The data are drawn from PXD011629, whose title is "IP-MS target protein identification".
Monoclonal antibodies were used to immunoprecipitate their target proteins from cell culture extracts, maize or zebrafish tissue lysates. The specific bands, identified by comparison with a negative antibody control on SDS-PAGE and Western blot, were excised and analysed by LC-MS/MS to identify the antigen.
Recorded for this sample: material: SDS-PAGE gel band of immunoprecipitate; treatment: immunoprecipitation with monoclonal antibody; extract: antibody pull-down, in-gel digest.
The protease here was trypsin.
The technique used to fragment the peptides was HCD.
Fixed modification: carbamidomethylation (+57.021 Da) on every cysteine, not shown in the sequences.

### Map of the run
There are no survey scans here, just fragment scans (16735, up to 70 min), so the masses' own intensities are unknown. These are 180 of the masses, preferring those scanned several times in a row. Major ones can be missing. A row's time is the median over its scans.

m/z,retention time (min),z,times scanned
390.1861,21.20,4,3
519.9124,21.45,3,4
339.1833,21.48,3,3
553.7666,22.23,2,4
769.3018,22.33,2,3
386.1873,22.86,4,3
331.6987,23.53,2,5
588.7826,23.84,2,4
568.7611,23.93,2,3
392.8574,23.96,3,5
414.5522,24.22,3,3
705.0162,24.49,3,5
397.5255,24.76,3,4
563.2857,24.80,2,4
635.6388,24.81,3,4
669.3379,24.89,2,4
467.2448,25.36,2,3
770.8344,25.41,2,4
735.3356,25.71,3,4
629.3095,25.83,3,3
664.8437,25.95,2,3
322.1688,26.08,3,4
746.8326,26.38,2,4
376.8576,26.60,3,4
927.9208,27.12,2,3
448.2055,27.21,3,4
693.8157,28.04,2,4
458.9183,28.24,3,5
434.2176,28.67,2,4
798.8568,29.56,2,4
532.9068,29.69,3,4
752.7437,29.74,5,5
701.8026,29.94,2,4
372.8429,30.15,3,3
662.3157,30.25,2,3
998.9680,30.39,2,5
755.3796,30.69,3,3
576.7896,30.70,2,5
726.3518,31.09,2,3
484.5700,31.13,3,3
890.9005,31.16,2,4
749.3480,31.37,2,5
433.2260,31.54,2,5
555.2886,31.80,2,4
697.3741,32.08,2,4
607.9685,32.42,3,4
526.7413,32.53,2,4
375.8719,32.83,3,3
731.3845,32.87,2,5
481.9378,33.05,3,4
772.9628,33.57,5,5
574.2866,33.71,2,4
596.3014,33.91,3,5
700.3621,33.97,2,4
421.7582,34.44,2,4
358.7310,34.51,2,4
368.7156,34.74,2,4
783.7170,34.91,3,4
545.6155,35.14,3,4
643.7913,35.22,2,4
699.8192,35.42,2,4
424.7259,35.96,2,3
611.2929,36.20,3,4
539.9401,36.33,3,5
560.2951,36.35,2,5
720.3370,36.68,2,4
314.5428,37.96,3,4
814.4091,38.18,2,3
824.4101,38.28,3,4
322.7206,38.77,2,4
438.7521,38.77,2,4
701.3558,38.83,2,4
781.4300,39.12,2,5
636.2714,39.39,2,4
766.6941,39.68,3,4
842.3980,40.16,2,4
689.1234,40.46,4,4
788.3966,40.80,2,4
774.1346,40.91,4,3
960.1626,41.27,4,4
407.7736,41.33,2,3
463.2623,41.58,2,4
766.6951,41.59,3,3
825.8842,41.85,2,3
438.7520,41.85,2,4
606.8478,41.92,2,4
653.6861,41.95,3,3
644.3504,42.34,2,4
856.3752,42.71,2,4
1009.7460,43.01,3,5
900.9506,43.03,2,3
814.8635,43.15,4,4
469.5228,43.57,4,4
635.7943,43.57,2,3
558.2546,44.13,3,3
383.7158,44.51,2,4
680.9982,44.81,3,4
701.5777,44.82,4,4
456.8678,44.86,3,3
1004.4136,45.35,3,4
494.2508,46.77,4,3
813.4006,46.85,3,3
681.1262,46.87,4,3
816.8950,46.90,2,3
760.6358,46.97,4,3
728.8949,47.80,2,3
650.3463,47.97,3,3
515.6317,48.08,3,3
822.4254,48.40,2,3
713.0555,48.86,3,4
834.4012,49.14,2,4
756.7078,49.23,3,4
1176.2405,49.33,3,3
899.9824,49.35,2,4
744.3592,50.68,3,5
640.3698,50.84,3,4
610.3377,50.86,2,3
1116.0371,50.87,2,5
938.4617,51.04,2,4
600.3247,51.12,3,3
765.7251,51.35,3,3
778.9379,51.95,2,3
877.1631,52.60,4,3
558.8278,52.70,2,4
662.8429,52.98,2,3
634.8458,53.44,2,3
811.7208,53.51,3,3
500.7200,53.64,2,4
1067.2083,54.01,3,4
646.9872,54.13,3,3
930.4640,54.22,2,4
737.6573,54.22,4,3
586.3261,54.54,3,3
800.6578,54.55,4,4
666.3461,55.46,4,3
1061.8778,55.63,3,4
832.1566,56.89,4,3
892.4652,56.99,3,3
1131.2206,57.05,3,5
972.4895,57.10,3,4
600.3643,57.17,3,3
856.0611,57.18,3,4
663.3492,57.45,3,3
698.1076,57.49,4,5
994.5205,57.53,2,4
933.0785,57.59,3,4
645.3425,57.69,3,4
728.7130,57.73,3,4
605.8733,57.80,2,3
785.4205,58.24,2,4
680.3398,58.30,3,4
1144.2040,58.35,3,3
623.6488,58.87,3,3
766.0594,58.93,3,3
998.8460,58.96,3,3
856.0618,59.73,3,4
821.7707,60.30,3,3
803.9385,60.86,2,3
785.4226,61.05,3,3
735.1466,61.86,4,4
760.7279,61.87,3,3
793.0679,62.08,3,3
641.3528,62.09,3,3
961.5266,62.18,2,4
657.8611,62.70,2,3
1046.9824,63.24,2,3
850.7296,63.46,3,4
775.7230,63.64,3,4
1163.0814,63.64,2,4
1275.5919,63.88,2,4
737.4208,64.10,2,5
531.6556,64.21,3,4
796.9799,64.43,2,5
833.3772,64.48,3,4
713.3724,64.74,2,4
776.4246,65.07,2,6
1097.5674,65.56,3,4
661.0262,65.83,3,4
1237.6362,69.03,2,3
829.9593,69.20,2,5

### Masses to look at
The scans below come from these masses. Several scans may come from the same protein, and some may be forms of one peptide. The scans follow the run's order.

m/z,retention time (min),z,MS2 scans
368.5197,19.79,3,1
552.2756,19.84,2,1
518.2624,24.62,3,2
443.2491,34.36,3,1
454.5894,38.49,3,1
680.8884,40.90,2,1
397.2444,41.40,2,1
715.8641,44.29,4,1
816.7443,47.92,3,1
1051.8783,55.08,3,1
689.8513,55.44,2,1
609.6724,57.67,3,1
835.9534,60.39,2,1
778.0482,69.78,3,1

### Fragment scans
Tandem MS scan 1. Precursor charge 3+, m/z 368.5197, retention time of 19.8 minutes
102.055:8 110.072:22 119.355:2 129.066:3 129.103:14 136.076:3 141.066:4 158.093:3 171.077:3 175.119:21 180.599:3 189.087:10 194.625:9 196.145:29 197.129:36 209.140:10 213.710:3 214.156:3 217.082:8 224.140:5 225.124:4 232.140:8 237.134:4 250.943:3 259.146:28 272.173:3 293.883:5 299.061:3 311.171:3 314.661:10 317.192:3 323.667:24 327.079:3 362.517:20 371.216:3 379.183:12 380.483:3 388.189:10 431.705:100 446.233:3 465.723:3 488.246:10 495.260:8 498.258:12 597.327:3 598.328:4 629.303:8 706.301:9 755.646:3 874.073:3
Sequences that fit:
#1 QLSEEERGR | 0.99
From: ER membrane protein complex subunit 10 (EMC10, Q5UCC4, Homo sapiens)
Peak labels: 175.12 [y1] | 232.14 [y2] | 194.63 [y3++] | 259.15 [y4++] | 323.67 [y5++] | 388.19 [y6++] | 431.71 [y7++] | 488.25 [y8++] | 158.09 [y1-NH3] | 371.22 [y3-NH3] | 629.30 [y5-NH3] | 314.66 [y5-H2O++] | 379.18 [y6-H2O++] | 224.14 [b2-H2O] | 225.12 [b2-NH3] | 311.17 [b3-H2O] | 214.16 [a2] | 362.52 [p-H2O+++] | 189.09 [int(SE-CO)] | 217.08 [int(SE)] | 102.06 [imm. E]

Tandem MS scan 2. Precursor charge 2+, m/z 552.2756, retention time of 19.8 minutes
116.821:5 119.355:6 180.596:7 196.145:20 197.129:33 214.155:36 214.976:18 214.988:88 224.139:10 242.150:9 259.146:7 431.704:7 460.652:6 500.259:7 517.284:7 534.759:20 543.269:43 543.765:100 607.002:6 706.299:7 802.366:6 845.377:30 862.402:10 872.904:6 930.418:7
Sequences that fit:
#1 QLSEEERGR | 0.85
From: ER membrane protein complex subunit 10 (EMC10, Q5UCC4, Homo sapiens)
Peak labels: 517.28 [y4] | 259.15 [y4++] | 862.40 [y7] | 431.70 [y7++] | 242.15 [b2] | 500.26 [y4-NH3] | 845.38 [y7-NH3] | 224.14 [b2-H2O] | 214.16 [a2] | 543.27 [p-H2O++] | 543.77 [p-NH3++]

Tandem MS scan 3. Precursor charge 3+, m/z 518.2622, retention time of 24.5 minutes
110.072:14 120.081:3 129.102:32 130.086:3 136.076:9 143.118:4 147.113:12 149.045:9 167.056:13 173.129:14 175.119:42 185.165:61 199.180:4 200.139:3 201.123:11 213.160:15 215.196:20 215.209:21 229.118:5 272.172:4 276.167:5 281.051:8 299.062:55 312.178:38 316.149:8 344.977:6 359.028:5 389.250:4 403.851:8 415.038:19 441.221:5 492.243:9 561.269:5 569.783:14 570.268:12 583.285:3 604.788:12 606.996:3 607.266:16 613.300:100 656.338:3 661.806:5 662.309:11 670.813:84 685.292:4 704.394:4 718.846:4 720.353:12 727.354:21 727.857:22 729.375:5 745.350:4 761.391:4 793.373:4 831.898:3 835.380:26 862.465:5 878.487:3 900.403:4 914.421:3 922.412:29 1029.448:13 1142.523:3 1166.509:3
Sequences that fit:
#1 VLDSPSRLDEEHR | 0.99
From: Dystrobrevin beta (DTNB, O60941, Homo sapiens)
Peak labels: 175.12 [y1] | 312.18 [y2] | 441.22 [y3] | 570.27 [y4] | 685.29 [y5] | 569.78 [y9++] | 613.30 [y10++] | 670.81 [y11++] | 727.35 [y12++] | 213.16 [b2] | 561.27 [y9-NH3++] | 604.79 [y10-NH3++] | 661.81 [y11-H2O++] | 718.85 [y12-NH3++] | 185.17 [a2] | 201.12 [int(LD-CO)] | 229.12 [int(LD)] | 316.15 [int(LDS)] | 110.07 [imm. H] | 727.86 [y12++ M+1]

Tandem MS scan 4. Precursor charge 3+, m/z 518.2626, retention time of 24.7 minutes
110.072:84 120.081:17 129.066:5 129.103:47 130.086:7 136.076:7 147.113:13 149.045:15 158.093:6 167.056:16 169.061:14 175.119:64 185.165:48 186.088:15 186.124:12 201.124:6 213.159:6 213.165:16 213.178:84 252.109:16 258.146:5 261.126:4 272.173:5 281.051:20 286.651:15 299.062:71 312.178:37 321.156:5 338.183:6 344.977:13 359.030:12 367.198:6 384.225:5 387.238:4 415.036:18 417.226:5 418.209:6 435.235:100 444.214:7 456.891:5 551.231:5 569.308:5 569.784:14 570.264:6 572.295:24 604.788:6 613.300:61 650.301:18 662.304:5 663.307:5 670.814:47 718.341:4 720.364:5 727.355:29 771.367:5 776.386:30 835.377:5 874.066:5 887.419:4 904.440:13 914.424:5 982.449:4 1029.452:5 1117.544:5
Same precursor as scan 3 and at about the same time. Recurring here: scan 3's b2, y1, y2, y4, y9++, y10++, y11++ and y12++.
Sequences that fit:
#1 VLDSPSRLDEEHR | 0.99
From: Dystrobrevin beta (DTNB, O60941, Homo sapiens)
Peak labels: 175.12 [y1] | 312.18 [y2] | 570.26 [y4] | 569.78 [y9++] | 613.30 [y10++] | 670.81 [y11++] | 727.36 [y12++] | 213.16 [b2] | 158.09 [y1-NH3] | 604.79 [y10-NH3++] | 662.30 [y11-NH3++] | 185.17 [a2] | 569.31 [int(PSRLD)] | 110.07 [imm. H]

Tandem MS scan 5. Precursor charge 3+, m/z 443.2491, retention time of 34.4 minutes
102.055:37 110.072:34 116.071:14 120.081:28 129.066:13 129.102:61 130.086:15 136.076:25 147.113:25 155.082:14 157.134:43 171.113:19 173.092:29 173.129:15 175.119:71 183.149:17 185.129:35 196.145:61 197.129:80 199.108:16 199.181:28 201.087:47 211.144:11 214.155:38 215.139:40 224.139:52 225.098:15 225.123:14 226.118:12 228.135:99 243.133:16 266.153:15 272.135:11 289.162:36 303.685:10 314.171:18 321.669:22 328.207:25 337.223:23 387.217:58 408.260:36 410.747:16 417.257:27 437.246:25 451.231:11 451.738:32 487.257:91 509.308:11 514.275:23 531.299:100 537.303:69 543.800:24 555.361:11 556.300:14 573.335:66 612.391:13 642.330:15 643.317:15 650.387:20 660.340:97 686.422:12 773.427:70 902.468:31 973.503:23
Sequences that fit:
#1 QLIAELENKNR | 0.99
From: Dystrobrevin beta (DTNB, O60941, Homo sapiens) (or a close relative)
Peak labels: 175.12 [y1] | 289.16 [y2] | 417.26 [y3] | 531.30 [y4] | 266.15 [y4++] | 660.34 [y5] | 773.43 [y6] | 387.22 [y6++] | 902.47 [y7] | 451.74 [y7++] | 973.50 [y8] | 487.26 [y8++] | 543.80 [y9++] | 272.14 [y2-NH3] | 514.28 [y4-NH3] | 642.33 [y5-H2O] | 643.32 [y5-NH3] | 321.67 [y5-H2O++] | 224.14 [b2-H2O] | 225.12 [b2-NH3] | 337.22 [b3-H2O] | 408.26 [b4-H2O] | 537.30 [b5-H2O] | 650.39 [b6-H2O] | 214.16 [a2] | 437.25 [p-H2O+++] | 157.13 [int(IA-CO)] | 173.09 [int(AE-CO)] | 185.13 [int(IA)] | 201.09 [int(AE)] | 215.14 [int(EL-CO)] | 243.13 [int(EL)] | 314.17 [int(IAE)] | 102.06 [imm. E]

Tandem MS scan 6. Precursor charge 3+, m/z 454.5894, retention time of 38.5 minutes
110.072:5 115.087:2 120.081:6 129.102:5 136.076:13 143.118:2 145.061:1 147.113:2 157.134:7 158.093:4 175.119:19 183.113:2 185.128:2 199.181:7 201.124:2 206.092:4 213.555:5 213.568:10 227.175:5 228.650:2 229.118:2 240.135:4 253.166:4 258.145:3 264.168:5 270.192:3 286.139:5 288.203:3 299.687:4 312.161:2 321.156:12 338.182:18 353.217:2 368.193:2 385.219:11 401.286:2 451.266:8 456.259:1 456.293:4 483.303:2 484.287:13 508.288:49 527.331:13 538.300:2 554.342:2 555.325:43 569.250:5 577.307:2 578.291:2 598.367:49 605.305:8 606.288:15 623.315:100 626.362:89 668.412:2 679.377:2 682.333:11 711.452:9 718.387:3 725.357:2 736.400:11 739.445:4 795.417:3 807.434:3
Sequences that fit:
#1 LRDVAALN[Deamidated]GLYR | 0.99
From: ER membrane protein complex subunit 10 (EMC10, Q5UCC4, Homo sapiens)
Peak labels: 175.12 [y1] | 338.18 [y2] | 451.27 [y3] | 508.29 [y4] | 623.32 [y5] | 312.16 [y5++] | 736.40 [y6] | 807.43 [y7] | 270.19 [b2] | 385.22 [b3] | 484.29 [b4] | 555.33 [b5] | 626.36 [b6] | 739.45 [b7] | 158.09 [y1-NH3] | 321.16 [y2-NH3] | 606.29 [y5-NH3] | 253.17 [b2-NH3] | 368.19 [b3-NH3] | 538.30 [b5-NH3] | 456.29 [a4] | 527.33 [a5] | 598.37 [a6] | 711.45 [a7] | 157.13 [int(AL-CO)] | 185.13 [int(AL)] | 201.12 [int(LN[Deamidated]-CO)] | 229.12 [int(LN[Deamidated])] | 286.14 [int(DVA)] | 136.08 [imm. Y]

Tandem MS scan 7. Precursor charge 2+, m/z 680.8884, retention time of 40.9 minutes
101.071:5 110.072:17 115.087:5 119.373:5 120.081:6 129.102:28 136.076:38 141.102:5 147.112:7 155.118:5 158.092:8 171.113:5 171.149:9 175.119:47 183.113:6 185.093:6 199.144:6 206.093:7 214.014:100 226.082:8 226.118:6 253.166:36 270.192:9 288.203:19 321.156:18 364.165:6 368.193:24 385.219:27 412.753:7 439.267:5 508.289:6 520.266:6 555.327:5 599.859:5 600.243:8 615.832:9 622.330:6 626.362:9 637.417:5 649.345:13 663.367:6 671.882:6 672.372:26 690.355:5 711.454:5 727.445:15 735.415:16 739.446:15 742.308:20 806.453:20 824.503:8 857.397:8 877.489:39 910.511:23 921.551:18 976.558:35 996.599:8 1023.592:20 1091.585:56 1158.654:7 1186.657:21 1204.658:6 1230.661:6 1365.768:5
Against scan 6, this peptide measures about 0.98 Da lighter. Recurring here: scan 6's b2, b3, b5, b6, b7, y1 and y4. Shifted by that mass: that scan's y5 to 622.33, y6 to 735.42, y7 to 806.45.
Sequences that fit:
#1 LRDVAALNGLYR | 0.99
From: ER membrane protein complex subunit 10 (EMC10, Q5UCC4, Homo sapiens)
Peak labels: 175.12 [y1] | 508.29 [y4] | 622.33 [y5] | 735.42 [y6] | 806.45 [y7] | 877.49 [y8] | 976.56 [y9] | 1091.59 [y10] | 270.19 [b2] | 385.22 [b3] | 555.33 [b5] | 626.36 [b6] | 739.45 [b7] | 910.51 [b9] | 1023.59 [b10] | 1186.66 [b11] | 158.09 [y1-NH3] | 321.16 [y2-NH3] | 1230.66 [y11-NH3] | 615.83 [y11-NH3++] | 253.17 [b2-NH3] | 368.19 [b3-NH3] | 711.45 [a7] | 671.88 [p-H2O++] | 672.37 [p-NH3++] | 171.11 [int(VA)] | 136.08 [imm. Y]

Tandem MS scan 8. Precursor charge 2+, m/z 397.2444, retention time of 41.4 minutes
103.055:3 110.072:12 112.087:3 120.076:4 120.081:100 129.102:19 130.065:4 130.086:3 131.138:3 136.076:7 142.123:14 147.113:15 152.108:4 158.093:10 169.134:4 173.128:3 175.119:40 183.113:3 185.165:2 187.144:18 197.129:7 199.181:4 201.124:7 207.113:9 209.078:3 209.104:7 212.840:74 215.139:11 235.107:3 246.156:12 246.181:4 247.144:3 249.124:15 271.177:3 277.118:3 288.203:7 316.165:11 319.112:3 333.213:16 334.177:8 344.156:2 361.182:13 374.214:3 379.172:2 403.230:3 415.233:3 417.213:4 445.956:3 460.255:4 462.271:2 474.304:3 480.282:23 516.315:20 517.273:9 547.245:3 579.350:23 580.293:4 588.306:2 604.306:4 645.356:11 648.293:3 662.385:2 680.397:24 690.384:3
Sequences that fit:
#1 LTVFSVK | 0.99
From: Dystrobrevin beta (DTNB, O60941, Homo sapiens)
Peak labels: 147.11 [y1] | 246.18 [y2] | 333.21 [y3] | 480.28 [y4] | 579.35 [y5] | 680.40 [y6] | 215.14 [b2] | 129.10 [y1-H2O] | 130.09 [y1-NH3] | 462.27 [y4-H2O] | 662.39 [y6-H2O] | 197.13 [b2-H2O] | 187.14 [a2] | 316.17 [int(VFS-H2O)] | 334.18 [int(VFS)] | 120.08 [imm. F]

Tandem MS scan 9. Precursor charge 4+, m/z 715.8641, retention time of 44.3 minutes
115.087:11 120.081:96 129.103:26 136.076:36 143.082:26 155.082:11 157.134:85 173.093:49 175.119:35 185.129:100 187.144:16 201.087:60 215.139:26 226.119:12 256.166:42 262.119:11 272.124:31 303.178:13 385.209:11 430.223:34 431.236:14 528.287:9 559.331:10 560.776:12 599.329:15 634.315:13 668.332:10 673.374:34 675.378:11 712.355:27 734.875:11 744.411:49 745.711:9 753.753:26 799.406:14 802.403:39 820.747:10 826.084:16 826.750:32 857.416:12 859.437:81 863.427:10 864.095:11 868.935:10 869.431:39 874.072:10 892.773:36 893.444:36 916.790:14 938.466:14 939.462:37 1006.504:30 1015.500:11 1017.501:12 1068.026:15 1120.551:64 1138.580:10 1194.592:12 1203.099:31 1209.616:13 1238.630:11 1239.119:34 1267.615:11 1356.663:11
Sequences that fit:
#1 LAAEAGNVTRPPTDLSFNFDANKQQR | 0.99
From: Dystrobrevin beta (DTNB, O60941, Homo sapiens)
Peak labels: 175.12 [y1] | 303.18 [y2] | 431.24 [y3] | 559.33 [y4] | 673.37 [y5] | 744.41 [y6] | 859.44 [y7] | 430.22 [y7++] | 1006.50 [y8] | 1120.55 [y9] | 560.78 [y9++] | 1267.62 [y10] | 634.32 [y10++] | 939.46 [y16++] | 1017.50 [y17++] | 1068.03 [y18++] | 712.36 [y18+++] | 1203.10 [y21++] | 802.40 [y21+++] | 1238.63 [y22++] | 826.08 [y22+++] | 892.77 [y24+++] | 185.13 [b2] | 256.17 [b3] | 385.21 [b4] | 1194.59 [y21-NH3++] | 157.13 [a2] | 115.09 [int(AA-CO)] | 143.08 [int(AA)] | 173.09 [int(AE-CO)] | 201.09 [int(AE)] | 262.12 [int(FN)] | 272.12 [int(AAE)] | 120.08 [imm. F]

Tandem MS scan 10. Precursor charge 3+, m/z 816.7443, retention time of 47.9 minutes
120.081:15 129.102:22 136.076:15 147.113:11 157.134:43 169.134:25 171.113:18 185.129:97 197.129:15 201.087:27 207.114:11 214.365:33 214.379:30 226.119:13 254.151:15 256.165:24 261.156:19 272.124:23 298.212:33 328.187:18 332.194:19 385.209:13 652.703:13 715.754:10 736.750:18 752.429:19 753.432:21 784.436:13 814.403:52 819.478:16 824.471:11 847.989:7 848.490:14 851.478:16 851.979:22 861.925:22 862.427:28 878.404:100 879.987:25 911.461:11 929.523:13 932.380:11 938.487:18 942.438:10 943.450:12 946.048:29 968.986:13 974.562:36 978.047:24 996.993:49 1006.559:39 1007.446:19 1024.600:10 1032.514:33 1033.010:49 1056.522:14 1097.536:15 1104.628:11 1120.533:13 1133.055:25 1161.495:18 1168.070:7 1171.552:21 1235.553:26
Compared with scan 9, the neutral mass is about 412.22 Da lighter. Recurring here: that scan's b2, b3 and b4. Shifted by that mass, divided by the ion's charge: scan 9's y4 to 147.11 (y1 here), y5 to 261.16 (y2 here), y6 to 332.19 (y3 here), y18++ to 861.93 (y15++ here), y21++ to 996.99 (y18++ here).
Sequences that fit:
#1 LAAEAGNVTRPPTDLSFNFDANK | 0.99
From: Dystrobrevin beta (DTNB, O60941, Homo sapiens)
Peak labels: 147.11 [y1] | 261.16 [y2] | 332.19 [y3] | 942.44 [y8] | 861.93 [y15++] | 911.46 [y16++] | 996.99 [y18++] | 1032.51 [y19++] | 1168.07 [y22++] | 185.13 [b2] | 256.17 [b3] | 385.21 [b4] | 129.10 [y1-H2O] | 157.13 [a2] | 272.12 [int(AAE)] | 120.08 [imm. F] | 862.43 [y15++ M+1] | 943.45 [y8 M+1] | 1033.01 [y19++ M+1]
Another precursor seems to contribute: AILVDLEPGTM[Oxidation]DSVR (2+, m/z 816.42): 298.21 [b3] | 878.40 [y8] | 1007.45 [y9] | 1120.53 [y10] | 1235.55 [y11]

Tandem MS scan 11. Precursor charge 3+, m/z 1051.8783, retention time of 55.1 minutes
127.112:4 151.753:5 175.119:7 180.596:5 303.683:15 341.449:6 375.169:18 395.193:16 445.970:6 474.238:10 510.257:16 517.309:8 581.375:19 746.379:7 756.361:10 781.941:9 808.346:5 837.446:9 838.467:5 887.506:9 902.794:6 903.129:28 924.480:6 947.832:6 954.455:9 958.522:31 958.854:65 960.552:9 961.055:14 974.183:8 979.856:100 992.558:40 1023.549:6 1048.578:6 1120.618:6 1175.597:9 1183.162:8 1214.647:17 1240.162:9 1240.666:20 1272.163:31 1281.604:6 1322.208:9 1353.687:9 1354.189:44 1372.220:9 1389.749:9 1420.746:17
Sequences that fit:
#1 ESPPTVDSTQQPNPLPLRLPEM[Oxidation]EPLVPR | 0.90
From: Pericentriolar material 1 protein (PCM1, Q15154, Homo sapiens)
Peak labels: 175.12 [y1] | 581.38 [y5] | 781.94 [y13++] | 838.47 [y14++] | 992.56 [y17++] | 1120.62 [y19++] | 1214.65 [y21++] | 1272.16 [y22++] | 1372.22 [y24++] | 1420.75 [y25++] | 979.86 [y26+++] | 960.55 [y17-CH4SO++] | 1240.16 [y22-CH4SO++] | 510.26 [int(PPTVD)] | 961.06 [y17-CH4SO++ M+1] | 1240.67 [y22-CH4SO++ M+1]

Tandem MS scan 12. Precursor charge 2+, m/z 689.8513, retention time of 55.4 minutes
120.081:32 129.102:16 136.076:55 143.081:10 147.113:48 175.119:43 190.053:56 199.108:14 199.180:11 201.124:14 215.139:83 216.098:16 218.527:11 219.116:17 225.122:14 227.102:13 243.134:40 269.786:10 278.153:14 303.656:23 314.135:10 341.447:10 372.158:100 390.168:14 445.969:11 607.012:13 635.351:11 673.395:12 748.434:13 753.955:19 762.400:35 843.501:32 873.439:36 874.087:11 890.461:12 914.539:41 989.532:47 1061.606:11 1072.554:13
Sequences that fit:
#1 ELM[Oxidation]VQLEELMK | 0.99
From: Dystrobrevin beta (DTNB, O60941, Homo sapiens)
Peak labels: 147.11 [y1] | 278.15 [y2] | 762.40 [y6] | 890.46 [y7] | 989.53 [y8] | 243.13 [b2] | 390.17 [b3] | 129.10 [y1-H2O] | 873.44 [y7-NH3] | 225.12 [b2-H2O] | 372.16 [b3-H2O] | 215.14 [a2]

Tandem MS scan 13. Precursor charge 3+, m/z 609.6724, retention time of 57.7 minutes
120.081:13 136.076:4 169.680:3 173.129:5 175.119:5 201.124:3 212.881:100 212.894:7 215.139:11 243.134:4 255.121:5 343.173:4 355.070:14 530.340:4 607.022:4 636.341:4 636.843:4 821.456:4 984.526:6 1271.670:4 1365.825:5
Sequences that fit:
#1 LETVISSIYYQLNKR | 0.90
From: Dystrobrevin beta (DTNB, O60941, Homo sapiens)
Peak labels: 175.12 [y1] | 530.34 [y4] | 821.46 [y6] | 984.53 [y7] | 1271.67 [y10] | 636.34 [y10++] | 243.13 [b2] | 215.14 [a2] | 136.08 [imm. Y] | 636.84 [y10++ M+1]

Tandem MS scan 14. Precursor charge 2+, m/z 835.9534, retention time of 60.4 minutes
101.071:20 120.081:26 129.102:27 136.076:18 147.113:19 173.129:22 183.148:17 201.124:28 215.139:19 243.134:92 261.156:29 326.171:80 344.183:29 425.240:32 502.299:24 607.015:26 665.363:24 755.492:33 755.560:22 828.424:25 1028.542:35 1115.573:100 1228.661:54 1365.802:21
Relative to scan 13, this peptide measures about 156.10 Da lighter. The peaks in common include scan 13's b2. Moved by the same mass: that scan's y6 to 665.36 (y5 here), y7 to 828.42 (y6 here), y10 to 1115.57 (y9 here).
Sequences that fit:
#1 LETVISSIYYQLNK | 0.99
From: Dystrobrevin beta (DTNB, O60941, Homo sapiens)
Peak labels: 147.11 [y1] | 261.16 [y2] | 502.30 [y4] | 665.36 [y5] | 828.42 [y6] | 1028.54 [y8] | 1115.57 [y9] | 1228.66 [y10] | 243.13 [b2] | 344.18 [b3] | 129.10 [y1-H2O] | 326.17 [b3-H2O] | 425.24 [b4-H2O] | 215.14 [a2] | 173.13 [int(TV-CO)] | 201.12 [int(TV)] | 101.07 [imm. Q] | 136.08 [imm. Y]

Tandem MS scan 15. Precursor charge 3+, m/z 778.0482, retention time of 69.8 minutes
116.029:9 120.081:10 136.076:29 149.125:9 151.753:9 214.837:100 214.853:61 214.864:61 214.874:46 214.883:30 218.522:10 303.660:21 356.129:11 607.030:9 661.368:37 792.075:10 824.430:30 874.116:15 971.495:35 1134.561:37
Sequences that fit:
#1 EPM[Oxidation]IGVNQELAYFYPELFR | 0.60
From: Alpha-S1-casein (CSN1S1, P02662, Bos taurus), a common contaminant, if the peptide is right
Peak labels: 661.37 [y5] | 824.43 [y6] | 971.50 [y7] | 1134.56 [y8] | 356.13 [b3-H2O] | 120.08 [imm. F] | 136.08 [imm. Y]

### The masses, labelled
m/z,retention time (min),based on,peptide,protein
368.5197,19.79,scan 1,QLSEEERGR,EMC10
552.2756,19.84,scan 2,QLSEEERGR,EMC10
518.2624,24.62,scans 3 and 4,VLDSPSRLDEEHR,DTNB
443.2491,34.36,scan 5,QLIAELENKNR,DTNB (or a close relative)
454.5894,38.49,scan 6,LRDVAALN[Deamidated]GLYR,EMC10
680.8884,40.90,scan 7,LRDVAALNGLYR,EMC10
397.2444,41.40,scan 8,LTVFSVK,DTNB
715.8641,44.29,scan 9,LAAEAGNVTRPPTDLSFNFDANKQQR,DTNB
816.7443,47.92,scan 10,LAAEAGNVTRPPTDLSFNFDANK,DTNB
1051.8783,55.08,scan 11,ESPPTVDSTQQPNPLPLRLPEM[Oxidation]EPLVPR,PCM1
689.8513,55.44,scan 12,ELM[Oxidation]VQLEELMK,DTNB
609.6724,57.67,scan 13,LETVISSIYYQLNKR,DTNB
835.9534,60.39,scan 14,LETVISSIYYQLNK,DTNB
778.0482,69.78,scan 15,EPM[Oxidation]IGVNQELAYFYPELFR (uncertain),"CSN1S1 of Bos taurus, a contaminant, if the peptide is right"

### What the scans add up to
- Scans 1, 2, 6 and 7: 2 peptides of ER membrane protein complex subunit 10 (EMC10, Q5UCC4, Homo sapiens). These scans cover residues 89-109 of its 262 residues.
- Scans 3, 4, 5, 8, 9, 10, 12, 13 and 14: 8 peptides of Dystrobrevin beta (DTNB, O60941, Homo sapiens). These scans cover residues 81-95, 127-133, 391-403, 412-448 and 505-515 of its 627 residues. 1 of the peptides could also come from a close relative.